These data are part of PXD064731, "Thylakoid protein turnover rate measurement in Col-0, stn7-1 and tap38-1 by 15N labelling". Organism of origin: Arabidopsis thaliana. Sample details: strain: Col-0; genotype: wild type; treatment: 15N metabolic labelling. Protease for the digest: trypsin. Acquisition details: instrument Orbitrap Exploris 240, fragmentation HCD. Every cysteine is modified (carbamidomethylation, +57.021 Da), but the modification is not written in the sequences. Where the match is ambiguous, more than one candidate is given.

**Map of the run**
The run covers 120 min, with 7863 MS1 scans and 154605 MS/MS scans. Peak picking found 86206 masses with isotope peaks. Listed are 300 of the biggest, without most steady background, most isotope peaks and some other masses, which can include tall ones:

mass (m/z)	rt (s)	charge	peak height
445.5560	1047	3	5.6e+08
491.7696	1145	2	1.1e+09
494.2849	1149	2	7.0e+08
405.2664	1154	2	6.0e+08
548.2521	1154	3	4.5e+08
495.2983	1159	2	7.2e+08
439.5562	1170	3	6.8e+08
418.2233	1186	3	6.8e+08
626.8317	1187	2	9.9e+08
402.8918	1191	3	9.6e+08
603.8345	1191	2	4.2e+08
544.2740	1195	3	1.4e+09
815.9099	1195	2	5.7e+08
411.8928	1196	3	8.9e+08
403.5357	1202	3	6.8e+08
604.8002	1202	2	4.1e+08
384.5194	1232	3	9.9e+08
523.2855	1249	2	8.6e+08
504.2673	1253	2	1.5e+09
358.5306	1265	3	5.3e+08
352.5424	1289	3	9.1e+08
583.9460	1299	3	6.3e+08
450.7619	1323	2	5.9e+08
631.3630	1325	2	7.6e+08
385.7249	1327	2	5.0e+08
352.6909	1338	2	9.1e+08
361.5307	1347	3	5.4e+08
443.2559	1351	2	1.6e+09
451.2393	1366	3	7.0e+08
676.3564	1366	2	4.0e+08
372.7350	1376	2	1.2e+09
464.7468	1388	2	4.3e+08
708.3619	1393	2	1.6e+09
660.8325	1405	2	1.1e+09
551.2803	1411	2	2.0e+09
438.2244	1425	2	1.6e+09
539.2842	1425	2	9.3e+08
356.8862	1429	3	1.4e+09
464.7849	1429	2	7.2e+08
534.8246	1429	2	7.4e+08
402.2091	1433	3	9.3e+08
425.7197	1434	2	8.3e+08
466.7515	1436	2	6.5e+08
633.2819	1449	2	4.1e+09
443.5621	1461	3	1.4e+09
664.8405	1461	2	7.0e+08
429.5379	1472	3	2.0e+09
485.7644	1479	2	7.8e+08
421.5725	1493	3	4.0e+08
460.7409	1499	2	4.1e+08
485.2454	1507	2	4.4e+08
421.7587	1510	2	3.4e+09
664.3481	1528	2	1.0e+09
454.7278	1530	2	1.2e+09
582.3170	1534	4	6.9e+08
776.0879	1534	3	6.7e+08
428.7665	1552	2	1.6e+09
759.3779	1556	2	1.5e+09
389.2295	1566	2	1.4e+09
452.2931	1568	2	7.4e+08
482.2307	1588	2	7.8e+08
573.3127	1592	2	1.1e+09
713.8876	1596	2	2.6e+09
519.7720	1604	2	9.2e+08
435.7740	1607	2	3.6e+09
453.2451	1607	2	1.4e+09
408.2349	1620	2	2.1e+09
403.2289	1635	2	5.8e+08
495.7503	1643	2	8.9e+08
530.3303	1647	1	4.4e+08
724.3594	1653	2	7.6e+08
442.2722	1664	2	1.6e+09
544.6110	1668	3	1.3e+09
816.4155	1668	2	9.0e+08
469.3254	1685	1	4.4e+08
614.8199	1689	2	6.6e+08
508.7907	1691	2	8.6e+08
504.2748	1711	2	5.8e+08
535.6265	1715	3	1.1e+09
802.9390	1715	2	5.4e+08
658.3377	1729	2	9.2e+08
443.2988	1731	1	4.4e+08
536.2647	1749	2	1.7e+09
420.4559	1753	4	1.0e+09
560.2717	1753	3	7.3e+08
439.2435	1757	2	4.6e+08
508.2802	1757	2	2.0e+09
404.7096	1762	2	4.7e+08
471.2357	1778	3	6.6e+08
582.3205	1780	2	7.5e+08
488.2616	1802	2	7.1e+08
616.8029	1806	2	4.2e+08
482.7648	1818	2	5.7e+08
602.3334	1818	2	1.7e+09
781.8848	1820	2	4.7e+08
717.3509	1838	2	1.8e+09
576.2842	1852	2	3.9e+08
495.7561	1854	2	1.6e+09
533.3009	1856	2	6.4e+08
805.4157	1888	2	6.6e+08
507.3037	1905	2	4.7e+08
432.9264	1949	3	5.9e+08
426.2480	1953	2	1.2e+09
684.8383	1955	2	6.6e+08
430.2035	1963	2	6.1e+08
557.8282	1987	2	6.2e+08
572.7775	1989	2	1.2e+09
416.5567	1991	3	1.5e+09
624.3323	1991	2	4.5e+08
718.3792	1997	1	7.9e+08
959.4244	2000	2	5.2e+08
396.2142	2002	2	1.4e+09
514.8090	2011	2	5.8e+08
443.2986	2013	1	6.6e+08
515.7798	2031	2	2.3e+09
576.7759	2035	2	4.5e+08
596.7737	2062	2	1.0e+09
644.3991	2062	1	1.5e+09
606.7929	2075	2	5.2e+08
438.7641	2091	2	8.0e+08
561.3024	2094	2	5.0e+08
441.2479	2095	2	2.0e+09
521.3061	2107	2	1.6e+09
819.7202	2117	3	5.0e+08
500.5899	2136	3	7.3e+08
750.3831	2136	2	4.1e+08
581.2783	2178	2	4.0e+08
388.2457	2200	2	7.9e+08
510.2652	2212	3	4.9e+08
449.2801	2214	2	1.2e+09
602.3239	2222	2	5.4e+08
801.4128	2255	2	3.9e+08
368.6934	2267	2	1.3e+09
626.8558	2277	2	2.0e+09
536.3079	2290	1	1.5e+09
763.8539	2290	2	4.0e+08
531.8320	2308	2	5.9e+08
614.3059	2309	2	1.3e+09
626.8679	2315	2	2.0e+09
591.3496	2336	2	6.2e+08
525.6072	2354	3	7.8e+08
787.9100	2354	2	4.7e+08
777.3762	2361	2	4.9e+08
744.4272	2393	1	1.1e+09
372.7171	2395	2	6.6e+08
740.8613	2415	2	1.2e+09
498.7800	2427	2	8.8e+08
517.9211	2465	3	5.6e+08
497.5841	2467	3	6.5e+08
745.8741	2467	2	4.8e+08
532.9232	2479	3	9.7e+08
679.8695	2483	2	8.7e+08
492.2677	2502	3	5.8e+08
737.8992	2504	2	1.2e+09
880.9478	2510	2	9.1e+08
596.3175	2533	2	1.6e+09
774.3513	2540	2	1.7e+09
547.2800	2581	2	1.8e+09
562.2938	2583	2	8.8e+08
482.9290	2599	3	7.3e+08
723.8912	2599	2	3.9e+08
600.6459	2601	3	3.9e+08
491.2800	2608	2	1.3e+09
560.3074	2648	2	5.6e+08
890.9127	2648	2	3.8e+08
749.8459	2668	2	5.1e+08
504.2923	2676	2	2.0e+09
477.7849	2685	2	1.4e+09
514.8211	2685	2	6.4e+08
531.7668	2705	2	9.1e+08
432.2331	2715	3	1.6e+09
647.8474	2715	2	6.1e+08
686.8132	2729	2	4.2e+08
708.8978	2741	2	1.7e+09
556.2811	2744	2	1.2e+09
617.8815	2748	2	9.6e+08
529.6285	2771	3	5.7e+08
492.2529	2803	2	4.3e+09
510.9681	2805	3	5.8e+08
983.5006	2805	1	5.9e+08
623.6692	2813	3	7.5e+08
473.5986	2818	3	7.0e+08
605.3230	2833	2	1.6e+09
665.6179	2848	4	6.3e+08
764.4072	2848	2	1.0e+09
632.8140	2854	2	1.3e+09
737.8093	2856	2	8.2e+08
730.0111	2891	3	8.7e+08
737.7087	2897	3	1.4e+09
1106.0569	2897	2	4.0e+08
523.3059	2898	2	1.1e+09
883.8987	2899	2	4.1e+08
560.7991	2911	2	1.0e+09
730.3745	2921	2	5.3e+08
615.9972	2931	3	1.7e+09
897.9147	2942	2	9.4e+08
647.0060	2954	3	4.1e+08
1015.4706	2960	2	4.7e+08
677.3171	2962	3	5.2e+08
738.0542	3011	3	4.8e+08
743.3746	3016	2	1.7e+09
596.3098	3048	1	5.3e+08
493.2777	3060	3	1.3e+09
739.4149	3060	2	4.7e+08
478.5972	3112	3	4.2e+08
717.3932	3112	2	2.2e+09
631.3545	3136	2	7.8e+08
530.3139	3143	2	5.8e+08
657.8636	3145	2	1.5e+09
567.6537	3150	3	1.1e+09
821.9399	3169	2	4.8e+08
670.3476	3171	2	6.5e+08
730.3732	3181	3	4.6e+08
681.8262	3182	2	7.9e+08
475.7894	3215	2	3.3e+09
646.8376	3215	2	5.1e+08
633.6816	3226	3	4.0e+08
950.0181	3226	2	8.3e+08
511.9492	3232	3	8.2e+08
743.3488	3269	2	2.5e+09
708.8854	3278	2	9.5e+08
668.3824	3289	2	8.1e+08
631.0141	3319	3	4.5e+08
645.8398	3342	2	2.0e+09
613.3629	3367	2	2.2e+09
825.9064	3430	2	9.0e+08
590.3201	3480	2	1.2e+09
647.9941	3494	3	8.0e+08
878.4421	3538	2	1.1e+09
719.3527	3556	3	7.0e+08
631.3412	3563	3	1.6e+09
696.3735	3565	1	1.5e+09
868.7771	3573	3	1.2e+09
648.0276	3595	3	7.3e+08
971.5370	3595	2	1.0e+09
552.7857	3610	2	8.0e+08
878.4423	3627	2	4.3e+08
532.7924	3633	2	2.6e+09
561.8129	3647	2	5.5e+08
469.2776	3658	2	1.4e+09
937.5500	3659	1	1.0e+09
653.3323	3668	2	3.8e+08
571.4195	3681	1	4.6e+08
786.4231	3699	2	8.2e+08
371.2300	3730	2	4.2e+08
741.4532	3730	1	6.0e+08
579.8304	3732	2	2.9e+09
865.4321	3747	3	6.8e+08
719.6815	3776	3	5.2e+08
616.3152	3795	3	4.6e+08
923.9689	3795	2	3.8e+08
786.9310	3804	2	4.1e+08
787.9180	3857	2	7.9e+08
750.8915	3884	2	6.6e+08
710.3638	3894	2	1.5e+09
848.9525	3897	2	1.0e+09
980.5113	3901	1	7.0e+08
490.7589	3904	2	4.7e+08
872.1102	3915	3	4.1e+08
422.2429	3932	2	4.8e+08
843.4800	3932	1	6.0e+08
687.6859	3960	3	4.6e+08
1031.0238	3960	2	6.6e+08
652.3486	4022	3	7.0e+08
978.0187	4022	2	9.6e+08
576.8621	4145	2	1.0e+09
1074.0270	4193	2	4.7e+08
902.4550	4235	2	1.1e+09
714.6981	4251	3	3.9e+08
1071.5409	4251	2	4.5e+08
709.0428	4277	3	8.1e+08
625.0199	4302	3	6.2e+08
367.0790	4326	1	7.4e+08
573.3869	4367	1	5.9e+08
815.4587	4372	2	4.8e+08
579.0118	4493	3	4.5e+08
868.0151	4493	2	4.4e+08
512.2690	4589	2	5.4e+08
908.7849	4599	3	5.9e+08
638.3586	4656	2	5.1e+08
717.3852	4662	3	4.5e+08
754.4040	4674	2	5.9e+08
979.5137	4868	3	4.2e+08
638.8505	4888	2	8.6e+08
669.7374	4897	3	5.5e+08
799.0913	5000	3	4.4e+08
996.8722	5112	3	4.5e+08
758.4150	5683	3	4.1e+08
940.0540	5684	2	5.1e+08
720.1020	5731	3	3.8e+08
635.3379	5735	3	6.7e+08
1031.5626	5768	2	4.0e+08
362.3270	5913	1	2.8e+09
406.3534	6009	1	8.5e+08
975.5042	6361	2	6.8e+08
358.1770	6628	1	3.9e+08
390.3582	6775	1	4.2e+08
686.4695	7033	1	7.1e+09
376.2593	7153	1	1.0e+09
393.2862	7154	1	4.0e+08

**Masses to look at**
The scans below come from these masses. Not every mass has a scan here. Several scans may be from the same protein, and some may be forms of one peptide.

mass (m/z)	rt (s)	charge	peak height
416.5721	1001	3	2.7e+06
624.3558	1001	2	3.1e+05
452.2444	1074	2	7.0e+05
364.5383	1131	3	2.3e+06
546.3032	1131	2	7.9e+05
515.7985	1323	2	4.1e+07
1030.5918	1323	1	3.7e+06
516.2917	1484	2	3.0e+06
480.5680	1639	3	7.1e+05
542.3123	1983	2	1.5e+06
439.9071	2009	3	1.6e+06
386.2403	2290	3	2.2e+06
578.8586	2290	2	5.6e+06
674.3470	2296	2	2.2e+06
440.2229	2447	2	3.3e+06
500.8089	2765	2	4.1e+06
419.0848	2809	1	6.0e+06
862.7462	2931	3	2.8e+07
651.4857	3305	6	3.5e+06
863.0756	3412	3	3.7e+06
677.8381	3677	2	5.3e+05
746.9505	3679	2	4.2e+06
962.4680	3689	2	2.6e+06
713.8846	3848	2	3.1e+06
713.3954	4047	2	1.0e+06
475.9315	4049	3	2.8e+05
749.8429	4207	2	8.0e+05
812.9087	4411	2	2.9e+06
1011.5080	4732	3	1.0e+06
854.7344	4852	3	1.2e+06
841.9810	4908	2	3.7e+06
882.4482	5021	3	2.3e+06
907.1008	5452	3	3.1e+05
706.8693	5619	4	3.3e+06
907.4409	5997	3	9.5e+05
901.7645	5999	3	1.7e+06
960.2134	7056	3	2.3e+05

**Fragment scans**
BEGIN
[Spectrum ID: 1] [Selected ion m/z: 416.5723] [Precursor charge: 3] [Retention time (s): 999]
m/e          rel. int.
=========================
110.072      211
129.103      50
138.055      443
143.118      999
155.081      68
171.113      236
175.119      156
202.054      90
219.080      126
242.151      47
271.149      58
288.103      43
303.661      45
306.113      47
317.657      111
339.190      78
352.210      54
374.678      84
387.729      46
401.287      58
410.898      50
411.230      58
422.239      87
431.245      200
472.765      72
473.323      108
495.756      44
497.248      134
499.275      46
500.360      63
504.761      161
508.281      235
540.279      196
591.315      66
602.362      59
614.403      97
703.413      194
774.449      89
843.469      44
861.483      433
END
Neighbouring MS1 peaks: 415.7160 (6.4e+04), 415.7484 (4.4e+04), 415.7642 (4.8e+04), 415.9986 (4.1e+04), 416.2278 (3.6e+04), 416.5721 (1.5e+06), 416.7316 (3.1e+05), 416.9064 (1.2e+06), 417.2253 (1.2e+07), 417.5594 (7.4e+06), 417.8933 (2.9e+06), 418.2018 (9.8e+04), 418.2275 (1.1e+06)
Matches:
1. RNPEHNVLLR (99%)
Ion assignments: H immonium = 110.072 | y1 = 175.119 | b2 = 271.149 | b5²⁺ = 317.657 | b6²⁺ = 374.678 | y3 = 401.287 | parent-NH3³⁺ = 410.898 | parent-NH3³⁺ isotope = 411.230 | b4 = 497.248 | y4 = 500.360 | y5 = 614.403

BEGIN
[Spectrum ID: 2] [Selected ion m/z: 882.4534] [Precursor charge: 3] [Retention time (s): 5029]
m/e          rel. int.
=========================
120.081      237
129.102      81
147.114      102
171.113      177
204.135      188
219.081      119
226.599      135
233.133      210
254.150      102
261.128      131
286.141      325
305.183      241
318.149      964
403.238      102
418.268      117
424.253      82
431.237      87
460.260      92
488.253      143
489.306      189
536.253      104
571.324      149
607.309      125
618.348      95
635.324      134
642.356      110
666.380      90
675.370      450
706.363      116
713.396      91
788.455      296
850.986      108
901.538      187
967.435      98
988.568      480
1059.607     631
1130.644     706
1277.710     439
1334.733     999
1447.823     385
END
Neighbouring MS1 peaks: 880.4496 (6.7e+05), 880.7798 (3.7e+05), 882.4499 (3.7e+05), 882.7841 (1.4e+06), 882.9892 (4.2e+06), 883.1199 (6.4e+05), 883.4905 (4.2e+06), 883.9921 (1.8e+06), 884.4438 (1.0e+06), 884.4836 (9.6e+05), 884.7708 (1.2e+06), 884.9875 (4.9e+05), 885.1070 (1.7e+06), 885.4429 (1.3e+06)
Matches:
1. DGLLPGDVILAVDGTELSNSGSDSVSK (60%)
2. FTPISSFPSAFNYGIDIIGISVGDK (15%)
Ion assignments, taking the likeliest candidate: y1-H2O = 129.102 | y1 = 147.114 | b3 = 286.141 | y10 = 967.435
Further peaks fit a co-eluting peptide: VAM[+15.9949]IGFAASLLGEALTGK [z=2] - b2 = 171.113 | y2 = 204.135 | y3 = 305.183 | b3 = 318.149 | y4 = 418.268 | b5 = 488.253 | y5 = 489.306 | y6 = 618.348 | b6 = 635.324 | y7 = 675.370 | b7 = 706.363 | y8 = 788.455 | y9 = 901.538 | y10 = 988.568 | y11 = 1059.607 | y12 = 1130.644 | y13 = 1277.710 | y14 = 1334.733 | y15 = 1447.823

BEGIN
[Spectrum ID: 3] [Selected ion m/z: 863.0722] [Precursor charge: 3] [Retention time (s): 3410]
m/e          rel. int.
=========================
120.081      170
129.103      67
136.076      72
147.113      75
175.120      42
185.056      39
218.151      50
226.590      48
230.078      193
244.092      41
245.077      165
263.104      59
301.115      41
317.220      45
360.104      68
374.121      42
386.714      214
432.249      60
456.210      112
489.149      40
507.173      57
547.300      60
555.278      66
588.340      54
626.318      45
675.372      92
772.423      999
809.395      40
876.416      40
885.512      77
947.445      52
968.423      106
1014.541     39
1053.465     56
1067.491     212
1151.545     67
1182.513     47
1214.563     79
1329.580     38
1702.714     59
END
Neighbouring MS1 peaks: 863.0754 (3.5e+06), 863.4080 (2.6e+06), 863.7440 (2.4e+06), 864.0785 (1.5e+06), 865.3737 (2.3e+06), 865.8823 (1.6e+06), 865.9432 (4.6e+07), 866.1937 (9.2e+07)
Matches:
1. N[+0.9840]NAGYPHNVVFDEDEIPSGVDVAK (75%)
2. NN[+0.9840]AGYPHNVVFDEDEIPSGVDVAK (25%)
Ion assignments, taking the likeliest candidate: F immonium = 120.081 | y1-H2O = 129.103 | Y immonium = 136.076 | y1 = 147.113 | y2 = 218.151 | b2 = 230.078 | int. DE = 245.077 | int. FD = 263.104 | b3 = 301.115 | y3 = 317.220 | int. DED = 360.104 | int. EDE = 374.121 | y8²⁺ = 386.714 | y4 = 432.249 | int. PSGVD = 456.210 | int. DEDE = 489.149 | int. FDED = 507.173 | int. PHNVV = 547.300 | int. PSGVDV = 555.278 | y6 = 588.340 | y7 = 675.372 | y8 = 772.423 | y9 = 885.512 | b9 = 968.423 | y10 = 1014.541 | b10 = 1067.491 | b11 = 1214.563 | b12 = 1329.580 | b15 = 1702.714

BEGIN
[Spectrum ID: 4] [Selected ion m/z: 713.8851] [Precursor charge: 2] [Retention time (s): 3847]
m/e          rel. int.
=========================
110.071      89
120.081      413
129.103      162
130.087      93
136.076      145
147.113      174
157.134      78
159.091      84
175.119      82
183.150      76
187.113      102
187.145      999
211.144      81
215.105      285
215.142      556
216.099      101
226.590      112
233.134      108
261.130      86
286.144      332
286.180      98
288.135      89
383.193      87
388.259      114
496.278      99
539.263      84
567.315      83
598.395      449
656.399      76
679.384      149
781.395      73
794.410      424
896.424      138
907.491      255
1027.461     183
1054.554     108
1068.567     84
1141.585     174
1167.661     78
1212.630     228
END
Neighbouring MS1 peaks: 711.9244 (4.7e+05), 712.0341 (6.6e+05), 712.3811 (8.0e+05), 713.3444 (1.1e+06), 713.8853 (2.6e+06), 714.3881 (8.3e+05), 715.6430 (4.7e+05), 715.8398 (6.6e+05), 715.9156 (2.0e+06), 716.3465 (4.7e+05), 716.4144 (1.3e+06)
Matches:
1. TLASFLN[+0.9840]GFSLQK (99%)
Ion assignments: F immonium = 120.081 | y1-H2O = 129.103 | y1-NH3 = 130.087 | y1 = 147.113 | a2 = 187.145 | b2 = 215.142 | int. LN[+0.9840]G = 286.144 | b3 = 286.180 | y3 = 388.259 | y6 = 679.384 | y7 = 794.410 | y8 = 907.491 | y9 = 1054.554 | y10 = 1141.585 | y11 = 1212.630

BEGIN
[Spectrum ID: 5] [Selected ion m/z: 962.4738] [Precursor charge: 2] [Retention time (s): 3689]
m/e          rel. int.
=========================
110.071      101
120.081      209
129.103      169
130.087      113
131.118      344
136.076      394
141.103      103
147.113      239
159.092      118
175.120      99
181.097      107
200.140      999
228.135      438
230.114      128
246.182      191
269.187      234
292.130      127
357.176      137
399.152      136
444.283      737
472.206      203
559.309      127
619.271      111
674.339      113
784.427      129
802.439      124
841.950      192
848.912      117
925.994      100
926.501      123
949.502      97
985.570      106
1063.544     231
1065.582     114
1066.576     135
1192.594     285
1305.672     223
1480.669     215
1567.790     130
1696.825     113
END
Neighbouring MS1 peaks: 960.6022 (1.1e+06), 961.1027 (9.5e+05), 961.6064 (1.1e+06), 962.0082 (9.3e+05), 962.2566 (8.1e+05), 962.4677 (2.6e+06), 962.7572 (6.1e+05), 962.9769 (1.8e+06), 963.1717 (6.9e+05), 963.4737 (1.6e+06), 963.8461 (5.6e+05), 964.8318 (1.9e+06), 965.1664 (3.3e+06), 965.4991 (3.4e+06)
Matches:
1. NIEDFLENFKDDPTVK (99%)
Ion assignments: F immonium = 120.081 | y1-H2O = 129.103 | y1-NH3 = 130.087 | y1 = 147.113 | a2 = 200.140 | b2 = 228.135 | y2 = 246.182 | b3 = 357.176 | y4 = 444.283 | b4 = 472.206 | y5 = 559.309 | b5 = 619.271 | y6 = 674.339 | y7-H2O = 784.427 | y7 = 802.439 | y14²⁺ = 848.912 | y8 = 949.502 | y9 = 1063.544 | y10 = 1192.594 | y11 = 1305.672 | b12 = 1480.669 | y14 = 1696.825

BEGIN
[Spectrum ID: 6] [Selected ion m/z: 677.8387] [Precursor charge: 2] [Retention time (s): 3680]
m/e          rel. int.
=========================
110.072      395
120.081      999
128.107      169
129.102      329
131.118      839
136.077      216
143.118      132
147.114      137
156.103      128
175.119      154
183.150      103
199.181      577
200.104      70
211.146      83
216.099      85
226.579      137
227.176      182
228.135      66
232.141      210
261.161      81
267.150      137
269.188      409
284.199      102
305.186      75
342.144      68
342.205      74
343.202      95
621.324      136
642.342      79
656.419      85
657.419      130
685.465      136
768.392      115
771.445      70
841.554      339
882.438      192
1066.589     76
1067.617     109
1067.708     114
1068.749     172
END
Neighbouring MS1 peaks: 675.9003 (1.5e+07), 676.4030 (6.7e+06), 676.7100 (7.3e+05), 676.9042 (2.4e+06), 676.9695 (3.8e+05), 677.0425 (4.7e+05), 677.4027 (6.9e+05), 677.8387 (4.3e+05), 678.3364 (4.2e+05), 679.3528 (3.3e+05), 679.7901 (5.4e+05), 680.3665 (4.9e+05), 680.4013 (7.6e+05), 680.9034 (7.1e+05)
Matches:
1. [-17.0265]-QTFLNFSQTASK (90%)
Ion assignments: F immonium = 120.081 | y1-H2O = 129.102 | y1 = 147.114 | y3 = 305.186 | b3-H2O = 342.144 | y6 = 621.324 | y7 = 768.392 | y8 = 882.438

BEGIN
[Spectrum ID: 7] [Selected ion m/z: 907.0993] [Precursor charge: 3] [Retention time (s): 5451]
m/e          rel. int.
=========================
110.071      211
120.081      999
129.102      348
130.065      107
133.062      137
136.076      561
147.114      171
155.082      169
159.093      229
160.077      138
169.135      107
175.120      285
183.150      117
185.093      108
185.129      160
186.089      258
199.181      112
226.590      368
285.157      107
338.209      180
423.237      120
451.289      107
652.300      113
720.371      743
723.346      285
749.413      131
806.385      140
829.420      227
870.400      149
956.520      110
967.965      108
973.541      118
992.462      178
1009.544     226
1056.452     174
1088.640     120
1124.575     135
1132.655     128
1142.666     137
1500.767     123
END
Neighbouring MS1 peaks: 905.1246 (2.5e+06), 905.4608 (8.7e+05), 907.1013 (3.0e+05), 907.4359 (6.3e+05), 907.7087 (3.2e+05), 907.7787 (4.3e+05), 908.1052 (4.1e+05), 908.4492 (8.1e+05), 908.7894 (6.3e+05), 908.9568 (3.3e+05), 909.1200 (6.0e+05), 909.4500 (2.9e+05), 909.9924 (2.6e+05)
Matches:
1. [-17.0265]-QILIDAVVHAVNEDYGEM[+15.9949]ANDFTR (90%)
Ion assignments: H immonium = 110.071 | F immonium = 120.081 | Y immonium = 136.076 | y1 = 175.120 | int. AVN = 285.157 | b3 = 338.209 | y3 = 423.237 | b4 = 451.289 | y5 = 652.300 | y6 = 723.346 | y7-CH4SO = 806.385 | y9 = 1056.452 | b11 = 1142.666 | b14 = 1500.767

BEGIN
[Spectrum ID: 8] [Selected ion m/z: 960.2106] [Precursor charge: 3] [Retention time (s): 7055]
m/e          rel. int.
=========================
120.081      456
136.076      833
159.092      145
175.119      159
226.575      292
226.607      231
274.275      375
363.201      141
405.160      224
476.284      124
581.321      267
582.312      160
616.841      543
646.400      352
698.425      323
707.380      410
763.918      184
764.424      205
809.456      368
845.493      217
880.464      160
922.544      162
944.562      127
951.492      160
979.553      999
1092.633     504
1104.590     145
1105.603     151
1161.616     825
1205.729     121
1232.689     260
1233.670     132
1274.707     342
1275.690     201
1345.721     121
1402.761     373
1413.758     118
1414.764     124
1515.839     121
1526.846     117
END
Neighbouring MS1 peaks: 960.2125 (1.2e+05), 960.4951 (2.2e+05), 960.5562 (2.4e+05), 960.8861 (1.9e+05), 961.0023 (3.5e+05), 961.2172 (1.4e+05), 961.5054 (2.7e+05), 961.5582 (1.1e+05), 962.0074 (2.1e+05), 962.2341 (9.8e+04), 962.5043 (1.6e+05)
Matches:
1. [+27.9949]-M[+15.9949]ILEHVLVLSAYLFLIGLYGLITSR (35%)
Ion assignments: F immonium = 120.081 | Y immonium = 136.076 | y1 = 175.119 | y3 = 363.201 | y4 = 476.284 | b10-H2O²⁺ = 581.321 | b11-H2O²⁺ = 616.841 | y6 = 646.400 | b12²⁺ = 707.380 | b13²⁺ = 763.918 | b13²⁺ isotope = 764.424 | y7 = 809.456 | b7 = 880.464 | y8 = 922.544 | y9 = 979.553 | b9 = 1092.633 | b10-H2O = 1161.616 | y11 = 1205.729 | b11-H2O = 1232.689 | b12 = 1413.758 | b12 isotope = 1414.764 | b13 = 1526.846

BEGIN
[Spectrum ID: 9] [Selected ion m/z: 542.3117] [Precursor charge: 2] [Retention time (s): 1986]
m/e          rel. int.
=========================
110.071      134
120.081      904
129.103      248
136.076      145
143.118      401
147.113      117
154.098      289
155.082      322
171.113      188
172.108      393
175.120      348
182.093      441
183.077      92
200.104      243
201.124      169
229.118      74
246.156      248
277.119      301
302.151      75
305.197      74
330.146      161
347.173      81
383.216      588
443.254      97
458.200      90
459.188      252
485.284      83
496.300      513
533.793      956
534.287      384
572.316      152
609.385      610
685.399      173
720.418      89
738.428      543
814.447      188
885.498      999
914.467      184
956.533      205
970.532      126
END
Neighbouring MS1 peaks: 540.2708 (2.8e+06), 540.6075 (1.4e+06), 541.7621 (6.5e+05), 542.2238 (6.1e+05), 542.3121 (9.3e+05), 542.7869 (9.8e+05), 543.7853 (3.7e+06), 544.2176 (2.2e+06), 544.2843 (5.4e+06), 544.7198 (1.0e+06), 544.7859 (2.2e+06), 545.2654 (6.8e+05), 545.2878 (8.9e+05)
Matches:
1. IGVQ[+0.9840]LSPNVR (95%)
Ion assignments: a2 = 143.118 | b2 = 171.113 | y1 = 175.120 | y4 = 485.284 | y5 = 572.316 | y6 = 685.399 | y7 = 814.447 | y9 = 970.532

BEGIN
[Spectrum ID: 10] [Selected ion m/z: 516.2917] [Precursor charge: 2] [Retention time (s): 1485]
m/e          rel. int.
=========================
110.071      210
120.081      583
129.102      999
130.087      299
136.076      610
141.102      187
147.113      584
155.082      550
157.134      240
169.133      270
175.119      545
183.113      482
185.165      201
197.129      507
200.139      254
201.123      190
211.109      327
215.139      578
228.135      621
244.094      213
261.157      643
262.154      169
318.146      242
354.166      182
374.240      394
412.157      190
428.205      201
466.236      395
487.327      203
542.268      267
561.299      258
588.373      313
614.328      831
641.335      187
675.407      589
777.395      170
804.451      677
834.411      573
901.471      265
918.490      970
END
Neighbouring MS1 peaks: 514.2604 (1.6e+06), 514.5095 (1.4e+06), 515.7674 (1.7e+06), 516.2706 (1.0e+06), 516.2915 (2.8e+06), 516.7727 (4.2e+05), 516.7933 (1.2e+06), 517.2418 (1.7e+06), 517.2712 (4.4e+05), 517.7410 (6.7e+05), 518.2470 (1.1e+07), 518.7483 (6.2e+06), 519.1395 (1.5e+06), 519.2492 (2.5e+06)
Matches:
1. INQ[+0.9840]STLLNK (99%)
Ion assignments: y1-H2O = 129.102 | y1-NH3 = 130.087 | y1 = 147.113 | a2 = 200.139 | b2-NH3 = 211.109 | b2 = 228.135 | y2 = 261.157 | y3 = 374.240 | y4 = 487.327 | y5 = 588.373 | y6 = 675.407 | y7 = 804.451 | y8-NH3 = 901.471 | y8 = 918.490

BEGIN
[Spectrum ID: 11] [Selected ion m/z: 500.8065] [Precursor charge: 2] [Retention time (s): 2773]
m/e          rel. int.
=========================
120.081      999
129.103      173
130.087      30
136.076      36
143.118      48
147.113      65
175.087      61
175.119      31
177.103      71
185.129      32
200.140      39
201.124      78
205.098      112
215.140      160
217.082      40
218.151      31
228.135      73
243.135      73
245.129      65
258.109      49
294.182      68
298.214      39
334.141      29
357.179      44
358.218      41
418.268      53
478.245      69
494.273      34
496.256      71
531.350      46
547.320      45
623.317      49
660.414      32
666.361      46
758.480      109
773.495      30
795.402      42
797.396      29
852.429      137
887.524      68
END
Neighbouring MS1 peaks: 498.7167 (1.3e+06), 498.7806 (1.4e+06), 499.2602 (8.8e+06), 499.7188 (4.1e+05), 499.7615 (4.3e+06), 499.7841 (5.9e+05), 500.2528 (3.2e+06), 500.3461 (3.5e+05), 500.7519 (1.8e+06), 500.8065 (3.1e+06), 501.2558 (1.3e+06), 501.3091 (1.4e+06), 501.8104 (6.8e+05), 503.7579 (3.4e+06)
Matches:
1. LENLLSLAK (99%)
Ion assignments: y1-H2O = 129.103 | y1-NH3 = 130.087 | y1 = 147.113 | y2-H2O = 200.140 | y2-NH3 = 201.124 | a2 = 215.140 | y2 = 218.151 | b2 = 243.135 | b3 = 357.179 | y4 = 418.268 | y5 = 531.350 | y7 = 758.480 | y8 = 887.524

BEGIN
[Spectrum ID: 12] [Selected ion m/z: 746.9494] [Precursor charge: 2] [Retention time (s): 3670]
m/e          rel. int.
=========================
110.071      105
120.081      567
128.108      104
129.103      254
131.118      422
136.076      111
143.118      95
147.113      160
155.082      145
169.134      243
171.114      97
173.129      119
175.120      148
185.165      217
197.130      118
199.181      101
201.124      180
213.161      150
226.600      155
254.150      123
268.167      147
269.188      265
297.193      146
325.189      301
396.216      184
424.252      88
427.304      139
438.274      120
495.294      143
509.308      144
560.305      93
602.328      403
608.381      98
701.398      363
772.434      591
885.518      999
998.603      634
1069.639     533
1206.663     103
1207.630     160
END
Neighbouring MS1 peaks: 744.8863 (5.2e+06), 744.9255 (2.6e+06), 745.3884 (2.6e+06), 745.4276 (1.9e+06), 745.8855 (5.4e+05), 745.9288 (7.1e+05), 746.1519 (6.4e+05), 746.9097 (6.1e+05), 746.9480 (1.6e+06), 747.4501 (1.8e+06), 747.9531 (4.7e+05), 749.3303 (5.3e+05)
Matches:
1. VAGPVAIIAVGAEVAR (99%)
Ion assignments: a2 = 143.118 | int. GP = 155.082 | int. PV-CO = 169.134 | b2 = 171.114 | y1 = 175.120 | int. PV = 197.130 | int. GPV = 254.150 | int. PVA = 268.167 | a4 = 297.193 | b4 = 325.189 | b5 = 424.252 | b6 = 495.294 | y6 = 602.328 | b7 = 608.381 | y7 = 701.398 | y8 = 772.434 | y9 = 885.518 | y10 = 998.603 | y11 = 1069.639

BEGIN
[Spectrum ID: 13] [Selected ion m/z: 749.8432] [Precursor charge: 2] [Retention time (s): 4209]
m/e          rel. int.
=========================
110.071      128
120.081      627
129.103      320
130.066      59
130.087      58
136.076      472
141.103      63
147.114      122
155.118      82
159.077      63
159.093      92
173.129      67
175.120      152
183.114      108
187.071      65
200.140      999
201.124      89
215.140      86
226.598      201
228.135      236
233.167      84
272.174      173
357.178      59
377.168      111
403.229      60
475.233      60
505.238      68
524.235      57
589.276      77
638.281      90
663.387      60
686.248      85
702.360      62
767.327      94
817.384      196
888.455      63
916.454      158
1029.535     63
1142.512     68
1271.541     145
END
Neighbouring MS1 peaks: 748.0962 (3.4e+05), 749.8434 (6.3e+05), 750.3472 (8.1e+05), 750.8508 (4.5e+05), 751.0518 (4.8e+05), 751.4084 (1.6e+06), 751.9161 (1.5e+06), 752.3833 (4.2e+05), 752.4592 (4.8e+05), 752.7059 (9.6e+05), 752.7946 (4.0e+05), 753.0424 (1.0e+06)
Compared with scan 5, this peptide measures about 425.26 Da lighter. Shared peaks include that scan's b2 and b3. Shifted by that mass: scan 5's y7 to 377.168 (y3 here), y8 to 524.235 (y4 here), y9 to 638.281 (y5 here), y10 to 767.327 (y6 here), y14 to 1271.541 (y10 here).
Matches:
1. NIEDFLENFKDD (99%)
Ion assignments: F immonium = 120.081 | a2 = 200.140 | b2 = 228.135 | b3 = 357.178 | y3 = 377.168 | y8-H2O²⁺ = 505.238 | y4 = 524.235 | y5 = 638.281 | y6 = 767.327 | y9 = 1142.512 | y10 = 1271.541

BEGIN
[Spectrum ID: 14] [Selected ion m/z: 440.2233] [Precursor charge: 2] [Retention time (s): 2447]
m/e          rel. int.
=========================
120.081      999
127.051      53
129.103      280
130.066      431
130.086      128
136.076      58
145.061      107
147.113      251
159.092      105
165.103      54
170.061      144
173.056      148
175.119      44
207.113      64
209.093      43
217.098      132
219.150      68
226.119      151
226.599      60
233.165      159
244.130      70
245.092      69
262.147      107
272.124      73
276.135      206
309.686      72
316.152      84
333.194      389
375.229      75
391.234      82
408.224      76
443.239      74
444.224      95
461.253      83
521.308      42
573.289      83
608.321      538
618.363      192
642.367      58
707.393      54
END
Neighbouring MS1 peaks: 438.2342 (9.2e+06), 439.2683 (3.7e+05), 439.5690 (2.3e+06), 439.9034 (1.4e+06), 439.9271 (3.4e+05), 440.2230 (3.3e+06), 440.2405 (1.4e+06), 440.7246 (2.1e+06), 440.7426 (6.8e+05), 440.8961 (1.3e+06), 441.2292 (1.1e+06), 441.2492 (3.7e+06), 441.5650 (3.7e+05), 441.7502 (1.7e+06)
Matches:
1. DGVFQWK (99%)
Ion assignments: F immonium = 120.081 | y1-H2O = 129.103 | y1-NH3 = 130.086 | a2 = 145.061 | y1 = 147.113 | W immonium = 159.092 | b2 = 173.056 | a3 = 244.130 | b3 = 272.124 | int. FQ = 276.135 | y2 = 333.194 | y3-H2O = 443.239 | y3-NH3 = 444.224 | y3 = 461.253 | y4 = 608.321 | y5 = 707.393

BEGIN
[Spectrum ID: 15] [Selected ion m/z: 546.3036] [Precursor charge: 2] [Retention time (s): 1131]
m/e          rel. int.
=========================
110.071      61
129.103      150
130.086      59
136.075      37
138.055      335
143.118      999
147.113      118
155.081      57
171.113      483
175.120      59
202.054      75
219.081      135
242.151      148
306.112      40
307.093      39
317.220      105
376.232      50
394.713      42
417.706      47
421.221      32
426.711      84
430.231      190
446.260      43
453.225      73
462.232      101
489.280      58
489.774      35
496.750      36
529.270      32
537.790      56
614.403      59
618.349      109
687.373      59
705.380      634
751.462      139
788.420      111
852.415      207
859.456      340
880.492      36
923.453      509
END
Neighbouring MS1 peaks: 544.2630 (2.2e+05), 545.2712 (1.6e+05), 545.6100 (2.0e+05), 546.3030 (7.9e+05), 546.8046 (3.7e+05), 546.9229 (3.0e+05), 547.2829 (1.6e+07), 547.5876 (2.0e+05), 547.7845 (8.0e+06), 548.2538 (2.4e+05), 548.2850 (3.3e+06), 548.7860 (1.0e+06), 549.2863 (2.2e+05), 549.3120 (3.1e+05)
Matches:
1. NPEHNVLLR (90%)
Ion assignments: H immonium = 110.071 | y1 = 175.120 | y6²⁺ = 376.232 | y8²⁺ = 489.280 | parent-NH3²⁺ = 537.790 | y5 = 614.403 | y6 = 751.462 | y7 = 880.492
Further peaks fit a co-eluting peptide: AVAM[+15.9949]SATEGLK [z=2] - y1 = 147.113 | b2 = 171.113 | b3 = 242.151 | y3 = 317.220 | y4 = 446.260 | y6 = 618.349 | y7 = 705.380 | y8 = 852.415 | y9 = 923.453

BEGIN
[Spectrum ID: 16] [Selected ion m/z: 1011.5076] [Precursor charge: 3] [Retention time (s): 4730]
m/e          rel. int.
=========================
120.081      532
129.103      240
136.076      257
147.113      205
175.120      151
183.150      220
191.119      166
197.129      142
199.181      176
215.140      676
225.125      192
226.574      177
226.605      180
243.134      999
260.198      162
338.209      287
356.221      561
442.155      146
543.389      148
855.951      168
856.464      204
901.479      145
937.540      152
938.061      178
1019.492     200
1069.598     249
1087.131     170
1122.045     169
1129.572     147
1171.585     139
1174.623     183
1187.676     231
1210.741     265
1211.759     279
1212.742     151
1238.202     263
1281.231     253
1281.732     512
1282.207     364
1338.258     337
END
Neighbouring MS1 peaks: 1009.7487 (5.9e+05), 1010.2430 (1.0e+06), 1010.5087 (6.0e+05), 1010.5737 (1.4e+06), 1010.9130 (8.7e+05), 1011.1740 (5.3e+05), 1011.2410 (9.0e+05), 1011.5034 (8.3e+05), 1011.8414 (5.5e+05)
Matches:
1. AFPLGGFVGFPDNDPDSDIPVDDRNLLK at M+2 (60%)
Ion assignments: F immonium = 120.081 | y1-H2O = 129.103 | y1 = 147.113 | a2 = 191.119 | y2 = 260.198 | y7-NH3 = 856.464 | y18²⁺ = 1019.492 | y9 = 1069.598

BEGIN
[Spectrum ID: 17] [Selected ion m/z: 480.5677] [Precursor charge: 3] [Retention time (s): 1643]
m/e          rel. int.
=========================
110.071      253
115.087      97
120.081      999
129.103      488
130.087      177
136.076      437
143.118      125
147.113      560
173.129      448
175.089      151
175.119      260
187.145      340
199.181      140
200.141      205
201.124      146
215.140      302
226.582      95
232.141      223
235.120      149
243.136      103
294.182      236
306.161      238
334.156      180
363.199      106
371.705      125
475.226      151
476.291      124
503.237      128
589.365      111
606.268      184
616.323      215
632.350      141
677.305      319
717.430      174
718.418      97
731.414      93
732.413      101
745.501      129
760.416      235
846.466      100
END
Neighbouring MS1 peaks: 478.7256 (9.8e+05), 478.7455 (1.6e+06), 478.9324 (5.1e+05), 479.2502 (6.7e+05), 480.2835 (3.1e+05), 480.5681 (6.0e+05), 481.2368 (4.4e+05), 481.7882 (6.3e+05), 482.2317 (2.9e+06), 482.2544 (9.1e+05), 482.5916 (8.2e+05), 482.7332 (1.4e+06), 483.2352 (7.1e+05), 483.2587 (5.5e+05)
Matches:
1. PHPGNIFAMQDGR (99%)
Ion assignments: H immonium = 110.071 | F immonium = 120.081 | y1 = 175.119 | y2 = 232.141 | b2 = 235.120 | y4 = 475.226 | b5 = 503.237 | y5 = 606.268 | b6 = 616.323 | y6 = 677.305

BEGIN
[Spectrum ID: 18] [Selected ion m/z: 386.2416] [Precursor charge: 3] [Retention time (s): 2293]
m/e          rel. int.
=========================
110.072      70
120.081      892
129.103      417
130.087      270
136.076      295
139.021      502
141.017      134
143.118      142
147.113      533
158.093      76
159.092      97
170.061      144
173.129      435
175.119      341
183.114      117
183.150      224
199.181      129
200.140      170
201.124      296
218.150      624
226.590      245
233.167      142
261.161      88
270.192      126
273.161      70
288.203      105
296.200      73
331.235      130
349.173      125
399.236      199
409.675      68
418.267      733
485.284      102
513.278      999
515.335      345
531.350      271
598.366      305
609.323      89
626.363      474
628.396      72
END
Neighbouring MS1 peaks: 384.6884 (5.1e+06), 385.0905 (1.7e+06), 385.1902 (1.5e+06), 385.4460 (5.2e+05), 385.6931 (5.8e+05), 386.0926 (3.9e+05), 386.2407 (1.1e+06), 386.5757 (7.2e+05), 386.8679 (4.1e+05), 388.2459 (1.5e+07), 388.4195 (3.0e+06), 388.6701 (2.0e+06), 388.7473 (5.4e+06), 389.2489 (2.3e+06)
Against scan 11, the neutral mass is about 156.10 Da heavier. Recurring here: that scan's y1, y2, y4 and y5. Shifted by that mass: scan 11's b2 to 399.236 (b3 here), b3 to 513.278 (b4 here).
Matches:
1. RLENLLSLAK (99%)
Ion assignments: y1-H2O = 129.103 | y1-NH3 = 130.087 | y1 = 147.113 | y2-H2O = 200.140 | y2-NH3 = 201.124 | y2 = 218.150 | b2 = 270.192 | y3 = 331.235 | b3 = 399.236 | y4 = 418.267 | a4 = 485.284 | b4 = 513.278 | y5 = 531.350 | a5 = 598.366 | b5 = 626.363

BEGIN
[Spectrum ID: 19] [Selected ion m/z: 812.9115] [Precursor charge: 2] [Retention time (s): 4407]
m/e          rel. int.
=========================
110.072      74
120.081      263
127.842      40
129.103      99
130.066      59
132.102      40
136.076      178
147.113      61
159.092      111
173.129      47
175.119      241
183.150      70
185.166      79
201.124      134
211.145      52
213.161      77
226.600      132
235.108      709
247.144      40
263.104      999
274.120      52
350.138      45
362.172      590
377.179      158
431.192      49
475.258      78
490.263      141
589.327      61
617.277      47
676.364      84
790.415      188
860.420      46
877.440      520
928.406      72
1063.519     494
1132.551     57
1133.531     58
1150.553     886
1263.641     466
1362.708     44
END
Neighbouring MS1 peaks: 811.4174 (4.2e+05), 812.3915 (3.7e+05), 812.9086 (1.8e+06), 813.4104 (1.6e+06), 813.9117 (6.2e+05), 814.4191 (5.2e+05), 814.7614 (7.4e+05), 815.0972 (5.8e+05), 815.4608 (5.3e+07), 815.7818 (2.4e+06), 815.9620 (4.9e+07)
Matches:
1. DFVLSWSNSVLSDR (99%)
Ion assignments: F immonium = 120.081 | W immonium = 159.092 | int. LS-CO = 173.129 | y1 = 175.119 | int. VL-CO = 185.166 | int. LS = 201.124 | int. VL = 213.161 | a2 = 235.108 | int. FV = 247.144 | b2 = 263.104 | int. SW = 274.120 | b3 = 362.172 | y3 = 377.179 | b4 = 475.258 | y4 = 490.263 | y5 = 589.327 | y6 = 676.364 | y7 = 790.415 | y8-NH3 = 860.420 | y8 = 877.440 | y9 = 1063.519 | y10-H2O = 1132.551 | y10-NH3 = 1133.531 | y10 = 1150.553 | y11 = 1263.641 | y12 = 1362.708

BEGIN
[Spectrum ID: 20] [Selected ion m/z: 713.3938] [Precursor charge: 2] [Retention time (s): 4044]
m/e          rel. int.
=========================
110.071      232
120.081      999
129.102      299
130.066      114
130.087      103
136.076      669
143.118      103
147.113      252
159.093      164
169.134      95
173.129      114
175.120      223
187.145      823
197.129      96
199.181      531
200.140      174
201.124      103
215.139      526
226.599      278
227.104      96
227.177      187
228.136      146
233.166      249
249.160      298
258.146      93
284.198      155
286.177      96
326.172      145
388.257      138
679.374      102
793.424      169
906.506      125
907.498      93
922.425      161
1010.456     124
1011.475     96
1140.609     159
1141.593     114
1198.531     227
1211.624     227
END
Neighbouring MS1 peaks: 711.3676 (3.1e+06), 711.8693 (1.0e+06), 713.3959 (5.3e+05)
Against scan 4, this peptide measures about 0.98 Da lighter. Recurring here: scan 4's b2, b3, y1, y3 and y6. Moved by the same mass: that scan's y7 to 793.424, y8 to 906.506, y10 to 1140.609.
Matches:
1. TLASFLNGFSLQK (99%)
Ion assignments: F immonium = 120.081 | y1-H2O = 129.102 | y1-NH3 = 130.087 | y1 = 147.113 | int. SL-CO = 173.129 | a2 = 187.145 | b2-H2O = 197.129 | int. LN-CO = 200.140 | int. SL = 201.124 | b2 = 215.139 | int. LN = 228.136 | y2-NH3 = 258.146 | b3 = 286.177 | y3 = 388.257 | y6 = 679.374 | y7 = 793.424 | y8 = 906.506 | y10 = 1140.609

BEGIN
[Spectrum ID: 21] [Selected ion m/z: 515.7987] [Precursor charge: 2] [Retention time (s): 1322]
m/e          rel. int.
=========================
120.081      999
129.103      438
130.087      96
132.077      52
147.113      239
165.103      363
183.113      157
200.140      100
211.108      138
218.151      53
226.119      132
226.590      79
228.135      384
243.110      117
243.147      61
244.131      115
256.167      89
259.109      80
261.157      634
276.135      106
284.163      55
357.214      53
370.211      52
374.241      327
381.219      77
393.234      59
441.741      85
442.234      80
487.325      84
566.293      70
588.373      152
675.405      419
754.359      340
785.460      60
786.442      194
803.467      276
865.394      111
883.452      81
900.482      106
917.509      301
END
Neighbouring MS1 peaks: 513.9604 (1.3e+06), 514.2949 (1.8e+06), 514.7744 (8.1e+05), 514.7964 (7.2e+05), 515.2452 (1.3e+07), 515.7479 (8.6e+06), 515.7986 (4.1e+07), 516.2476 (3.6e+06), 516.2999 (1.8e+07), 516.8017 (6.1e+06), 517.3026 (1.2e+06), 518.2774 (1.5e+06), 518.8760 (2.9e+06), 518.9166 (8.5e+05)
Against scan 10, this peptide measures about 0.99 Da lighter. Recurring here: that scan's b2, y1, y2, y3, y4, y5 and y6. Moved by the same mass: scan 10's y7 to 803.467, y8 to 917.509.
Matches:
1. INQSTLLNK (99%)
Ion assignments: y1-H2O = 129.103 | y1-NH3 = 130.087 | y1 = 147.113 | a2 = 200.140 | b2-NH3 = 211.108 | b2 = 228.135 | int. NQ = 243.110 | y2-H2O = 243.147 | y2-NH3 = 244.131 | y2 = 261.157 | y3-NH3 = 357.214 | y3 = 374.241 | y7-H2O²⁺ = 393.234 | y4 = 487.325 | y5 = 588.373 | y6 = 675.405 | y7-H2O = 785.460 | y7-NH3 = 786.442 | y7 = 803.467 | y8-NH3 = 900.482 | y8 = 917.509

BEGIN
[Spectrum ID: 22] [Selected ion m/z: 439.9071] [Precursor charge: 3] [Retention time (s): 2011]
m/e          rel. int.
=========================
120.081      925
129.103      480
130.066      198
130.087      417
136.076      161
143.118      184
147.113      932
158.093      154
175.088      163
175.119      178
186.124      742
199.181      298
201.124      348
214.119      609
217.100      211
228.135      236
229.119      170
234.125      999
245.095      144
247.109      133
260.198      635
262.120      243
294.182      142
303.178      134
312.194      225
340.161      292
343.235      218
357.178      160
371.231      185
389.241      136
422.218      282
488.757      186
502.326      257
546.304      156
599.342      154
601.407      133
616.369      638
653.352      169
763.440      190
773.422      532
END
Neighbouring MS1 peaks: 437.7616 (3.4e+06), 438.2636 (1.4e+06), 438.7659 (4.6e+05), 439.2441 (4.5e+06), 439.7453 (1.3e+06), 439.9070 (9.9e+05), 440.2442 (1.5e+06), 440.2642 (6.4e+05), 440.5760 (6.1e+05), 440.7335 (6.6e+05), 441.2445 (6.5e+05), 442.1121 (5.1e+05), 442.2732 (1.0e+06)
Matches:
1. LDLTDTIKDGAR (90%)
Ion assignments: y1-NH3 = 158.093 | y1 = 175.119 | a2 = 201.124 | b2 = 229.119 | y3 = 303.178 | y9²⁺ = 488.757 | y5 = 546.304

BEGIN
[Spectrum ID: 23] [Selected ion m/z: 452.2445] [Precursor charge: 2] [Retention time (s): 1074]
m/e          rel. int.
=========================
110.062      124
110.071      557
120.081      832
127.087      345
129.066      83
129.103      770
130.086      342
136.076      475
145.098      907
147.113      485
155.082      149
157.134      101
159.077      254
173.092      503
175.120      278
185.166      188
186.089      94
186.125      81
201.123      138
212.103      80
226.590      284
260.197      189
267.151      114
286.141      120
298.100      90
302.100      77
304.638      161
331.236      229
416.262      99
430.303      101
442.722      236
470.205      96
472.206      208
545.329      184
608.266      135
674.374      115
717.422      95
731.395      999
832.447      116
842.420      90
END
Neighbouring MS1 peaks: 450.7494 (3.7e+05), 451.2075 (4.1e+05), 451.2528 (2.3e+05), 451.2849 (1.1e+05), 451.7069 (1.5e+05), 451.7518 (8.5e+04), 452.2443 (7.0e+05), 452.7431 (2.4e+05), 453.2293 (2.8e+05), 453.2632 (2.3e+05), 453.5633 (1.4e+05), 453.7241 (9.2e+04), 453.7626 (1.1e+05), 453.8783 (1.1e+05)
Matches:
1. ATGEDVAIK (99%)
Ion assignments: y1-H2O = 129.103 | y1-NH3 = 130.086 | a2 = 145.098 | y1 = 147.113 | b2-H2O = 155.082 | int. TG = 159.077 | b2 = 173.092 | b3-H2O = 212.103 | y2 = 260.197 | int. DVA = 286.141 | int. GED = 302.100 | y3 = 331.236 | y4 = 430.303 | y5 = 545.329 | y6 = 674.374 | y7 = 731.395 | y8 = 832.447

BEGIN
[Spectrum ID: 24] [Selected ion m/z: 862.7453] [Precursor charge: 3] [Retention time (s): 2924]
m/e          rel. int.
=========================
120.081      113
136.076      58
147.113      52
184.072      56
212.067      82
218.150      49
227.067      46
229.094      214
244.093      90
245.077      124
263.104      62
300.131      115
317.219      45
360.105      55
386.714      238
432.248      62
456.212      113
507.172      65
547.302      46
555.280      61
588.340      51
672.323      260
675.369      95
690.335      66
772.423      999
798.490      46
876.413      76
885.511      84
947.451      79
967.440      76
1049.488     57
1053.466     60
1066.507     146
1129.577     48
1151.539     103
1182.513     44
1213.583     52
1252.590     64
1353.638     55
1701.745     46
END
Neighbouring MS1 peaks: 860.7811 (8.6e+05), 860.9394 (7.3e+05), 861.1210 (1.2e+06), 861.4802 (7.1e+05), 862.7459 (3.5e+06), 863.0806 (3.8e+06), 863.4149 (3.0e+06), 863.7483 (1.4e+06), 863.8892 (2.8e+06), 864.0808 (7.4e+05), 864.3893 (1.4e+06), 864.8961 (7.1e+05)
Matches:
1. NNAGYPHNVVFDEDEIPSGVDVAK (99%)
Ion assignments: F immonium = 120.081 | Y immonium = 136.076 | y1 = 147.113 | b2-NH3 = 212.067 | y2 = 218.150 | int. DE-H2O = 227.067 | b2 = 229.094 | int. DE = 245.077 | int. FD = 263.104 | b3 = 300.131 | y3 = 317.219 | int. DED = 360.105 | y8²⁺ = 386.714 | y4 = 432.248 | int. PSGVD = 456.212 | int. FDED = 507.172 | int. PHNVV = 547.302 | int. PSGVDV = 555.280 | y6 = 588.340 | y7 = 675.369 | y8 = 772.423 | y9 = 885.511 | b9 = 967.440 | b10-NH3 = 1049.488 | b10 = 1066.507 | y11 = 1129.577 | b11 = 1213.583

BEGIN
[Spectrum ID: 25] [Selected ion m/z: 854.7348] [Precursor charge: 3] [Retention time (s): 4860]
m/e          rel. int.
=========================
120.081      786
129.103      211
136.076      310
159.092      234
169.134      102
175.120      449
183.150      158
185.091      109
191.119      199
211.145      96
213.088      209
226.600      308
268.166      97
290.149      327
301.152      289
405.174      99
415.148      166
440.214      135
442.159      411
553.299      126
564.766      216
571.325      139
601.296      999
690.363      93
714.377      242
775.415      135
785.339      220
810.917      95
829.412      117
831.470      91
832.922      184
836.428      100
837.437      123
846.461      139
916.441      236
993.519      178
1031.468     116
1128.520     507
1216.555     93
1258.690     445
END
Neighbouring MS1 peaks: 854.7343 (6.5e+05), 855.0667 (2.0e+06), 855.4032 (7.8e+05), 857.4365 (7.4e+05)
Matches:
1. AFPLGGFVGFPDNDPDSDIPVDDR (99%)
Ion assignments: F immonium = 120.081 | y1 = 175.120 | int. PL-CO = 183.150 | int. PD-CO = 185.091 | a2 = 191.119 | int. PL = 211.145 | int. PD = 213.088 | int. PLG = 268.166 | y2 = 290.149 | y5²⁺ = 301.152 | y3 = 405.174 | int. DPDS = 415.148 | int. PDND = 442.159 | y10²⁺ = 564.766 | int. PLGGFV = 571.325 | y5 = 601.296 | b7 = 690.363 | y6 = 714.377 | y14²⁺ = 785.339 | y7 = 829.412 | b9 = 846.461 | y8 = 916.441 | b10 = 993.519 | y9 = 1031.468 | y10 = 1128.520

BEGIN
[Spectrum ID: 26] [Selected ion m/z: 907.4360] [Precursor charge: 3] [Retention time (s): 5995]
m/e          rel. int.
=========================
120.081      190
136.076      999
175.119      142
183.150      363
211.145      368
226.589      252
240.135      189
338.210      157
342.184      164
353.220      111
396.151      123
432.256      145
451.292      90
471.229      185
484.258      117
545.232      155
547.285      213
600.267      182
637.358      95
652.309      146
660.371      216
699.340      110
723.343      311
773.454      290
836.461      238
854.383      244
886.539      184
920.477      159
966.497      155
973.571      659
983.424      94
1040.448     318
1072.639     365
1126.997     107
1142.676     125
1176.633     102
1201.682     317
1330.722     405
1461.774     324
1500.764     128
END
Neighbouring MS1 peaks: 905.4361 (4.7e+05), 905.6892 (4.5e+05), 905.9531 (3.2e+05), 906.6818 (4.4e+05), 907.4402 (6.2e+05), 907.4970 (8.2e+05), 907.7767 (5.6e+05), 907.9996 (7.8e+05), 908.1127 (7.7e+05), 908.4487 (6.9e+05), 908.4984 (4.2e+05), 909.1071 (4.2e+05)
Relative to scan 7, the neutral mass is about 1.01 Da heavier. The peaks in common include that scan's y1, y5 and y6.
Matches:
1. QILIDAVVHAVNEDYGEMANDFTR (90%)
Ion assignments: F immonium = 120.081 | Y immonium = 136.076 | y1 = 175.119 | b3-NH3 = 338.210 | b4-NH3 = 451.292 | y5 = 652.309 | y6 = 723.343 | y7 = 854.383 | y8 = 983.424 | y9 = 1040.448 | y20²⁺ = 1126.997 | b14-NH3 = 1500.764

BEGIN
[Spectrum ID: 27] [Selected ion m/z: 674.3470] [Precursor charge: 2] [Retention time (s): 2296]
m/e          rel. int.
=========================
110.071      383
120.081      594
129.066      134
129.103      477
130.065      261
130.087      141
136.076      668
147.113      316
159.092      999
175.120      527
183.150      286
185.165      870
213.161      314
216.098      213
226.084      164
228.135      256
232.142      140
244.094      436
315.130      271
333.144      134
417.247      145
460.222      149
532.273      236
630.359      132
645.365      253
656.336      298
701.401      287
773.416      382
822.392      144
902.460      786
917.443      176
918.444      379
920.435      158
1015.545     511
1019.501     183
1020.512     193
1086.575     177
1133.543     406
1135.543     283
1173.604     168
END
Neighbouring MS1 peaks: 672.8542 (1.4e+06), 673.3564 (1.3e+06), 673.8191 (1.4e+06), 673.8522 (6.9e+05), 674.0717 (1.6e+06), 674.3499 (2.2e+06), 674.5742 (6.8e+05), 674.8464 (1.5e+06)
Matches:
1. SSSALEQLDIER (99%)
Ion assignments: y1 = 175.120 | b3-H2O = 244.094 | b4-H2O = 315.130 | b4 = 333.144 | y3 = 417.247 | y4 = 532.273 | y5 = 645.365 | y6 = 773.416 | y7 = 902.460 | y8 = 1015.545 | y9 = 1086.575 | y10 = 1173.604

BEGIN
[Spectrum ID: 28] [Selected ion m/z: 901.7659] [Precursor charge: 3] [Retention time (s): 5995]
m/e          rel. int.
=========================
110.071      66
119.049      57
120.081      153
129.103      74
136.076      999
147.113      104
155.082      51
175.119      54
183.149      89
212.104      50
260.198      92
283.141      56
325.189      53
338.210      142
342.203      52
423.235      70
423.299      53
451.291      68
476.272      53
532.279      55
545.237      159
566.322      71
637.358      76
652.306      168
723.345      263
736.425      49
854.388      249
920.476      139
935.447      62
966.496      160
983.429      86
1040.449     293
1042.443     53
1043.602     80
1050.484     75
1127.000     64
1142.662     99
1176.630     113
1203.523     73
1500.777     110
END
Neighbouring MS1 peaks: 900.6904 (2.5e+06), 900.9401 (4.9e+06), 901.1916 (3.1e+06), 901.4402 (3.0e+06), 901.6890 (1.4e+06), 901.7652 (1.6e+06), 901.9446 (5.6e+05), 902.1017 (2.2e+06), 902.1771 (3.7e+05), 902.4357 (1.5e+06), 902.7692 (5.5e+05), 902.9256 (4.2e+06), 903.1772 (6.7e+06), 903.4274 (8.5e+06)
Compared with scan 7, this peptide measures about 16.00 Da lighter. Recurring here: scan 7's b3, b4, b11, b14, y1, y3, y5 and y6. Shifted by that mass: that scan's y9 to 1040.449.
Matches:
1. [-17.0265]-QILIDAVVHAVNEDYGEMANDFTR (99%)
Ion assignments: H immonium = 110.071 | F immonium = 120.081 | Y immonium = 136.076 | y1 = 175.119 | b3 = 338.210 | int. LID = 342.203 | y3 = 423.235 | a4 = 423.299 | b4 = 451.291 | b5 = 566.322 | b6 = 637.358 | y5 = 652.306 | y6 = 723.345 | b7 = 736.425 | y7 = 854.388 | y8 = 983.429 | y9 = 1040.449 | b10 = 1043.602 | y20²⁺ = 1127.000 | b11 = 1142.662 | y10 = 1203.523 | b14 = 1500.777

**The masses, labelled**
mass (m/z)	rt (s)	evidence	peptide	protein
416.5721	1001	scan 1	RNPEHNVLLR	ARASP2
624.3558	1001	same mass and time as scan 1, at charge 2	RNPEHNVLLR	ARASP2
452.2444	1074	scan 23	ATGEDVAIK	ABC1K1
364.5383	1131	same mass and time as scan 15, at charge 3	NPEHNVLLR	ARASP2
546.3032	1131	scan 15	NPEHNVLLR	ARASP2
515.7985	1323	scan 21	INQSTLLNK	ndhE
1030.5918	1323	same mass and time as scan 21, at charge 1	INQSTLLNK	ndhE
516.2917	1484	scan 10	INQ[+0.9840]STLLNK	ndhE
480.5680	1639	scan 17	PHPGNIFAMQDGR	ABC1K1
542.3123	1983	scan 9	IGVQ[+0.9840]LSPNVR	ARASP2 (or a close relative)
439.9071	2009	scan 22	LDLTDTIKDGAR	ABC1K1
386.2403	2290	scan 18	RLENLLSLAK	ABC1K1
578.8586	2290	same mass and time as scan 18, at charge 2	RLENLLSLAK	ABC1K1
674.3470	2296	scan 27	SSSALEQLDIER	ABC1K1
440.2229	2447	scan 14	DGVFQWK	ABC1K1
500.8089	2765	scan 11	LENLLSLAK	ABC1K1
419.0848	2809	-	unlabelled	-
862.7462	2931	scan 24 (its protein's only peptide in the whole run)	NNAGYPHNVVFDEDEIPSGVDVAK	DRT112 (rests on one peptide)
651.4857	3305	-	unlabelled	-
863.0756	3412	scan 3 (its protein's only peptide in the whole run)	N[+0.9840]NAGYPHNVVFDEDEIPSGVDVAK (site uncertain)	DRT112 (rests on one peptide)
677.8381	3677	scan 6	[-17.0265]-QTFLNFSQTASK	ARASP2
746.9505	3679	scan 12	VAGPVAIIAVGAEVAR	ARASP2 (or a close relative)
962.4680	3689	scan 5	NIEDFLENFKDDPTVK	ABC1K1
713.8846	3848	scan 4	TLASFLN[+0.9840]GFSLQK	ABC1K1
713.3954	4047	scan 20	TLASFLNGFSLQK	ABC1K1
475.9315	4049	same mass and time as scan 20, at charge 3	TLASFLNGFSLQK	ABC1K1
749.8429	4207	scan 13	NIEDFLENFKDD	ABC1K1
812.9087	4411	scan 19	DFVLSWSNSVLSDR	ABC1K1
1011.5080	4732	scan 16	AFPLGGFVGFPDNDPDSDIPVDDRNLLK at M+2 (uncertain)	ARASP2, if the peptide is right
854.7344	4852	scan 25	AFPLGGFVGFPDNDPDSDIPVDDR	ARASP2
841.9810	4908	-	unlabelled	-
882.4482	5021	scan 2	DGLLPGDVILAVDGTELSNSGSDSVSK (uncertain)	ARASP2, if the peptide is right
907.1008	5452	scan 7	[-17.0265]-QILIDAVVHAVNEDYGEM[+15.9949]ANDFTR	ABC1K1
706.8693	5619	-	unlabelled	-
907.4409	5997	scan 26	QILIDAVVHAVNEDYGEMANDFTR	ABC1K1
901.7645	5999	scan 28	[-17.0265]-QILIDAVVHAVNEDYGEMANDFTR	ABC1K1
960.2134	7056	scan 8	[+27.9949]-M[+15.9949]ILEHVLVLSAYLFLIGLYGLITSR (only a guess)	ndhE, if the peptide is right

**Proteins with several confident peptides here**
- Scans 1, 6, 9, 12, 15 and 25: 6 peptides of Probable membrane metalloprotease ARASP2, chloroplastic (ARASP2, O23053). These scans cover residues 136-159, 254-263, 287-296 and 329-356 of its 441 residues. 2 of the peptides could also come from a close relative. Scans 2 and 16 may belong here too.
- Scans 4, 5, 7, 11, 13, 14, 17, 18, 19, 20, 22, 23, 26, 27 and 28: 12 peptides of Protein ACTIVITY OF BC1 COMPLEX KINASE 1, chloroplastic (ABC1K1, Q8RWG1). These scans cover residues 93-104, 257-265, 284-296, 324-339, 401-413, 431-454, 564-580, 601-612 and 669-682 of its 682 residues.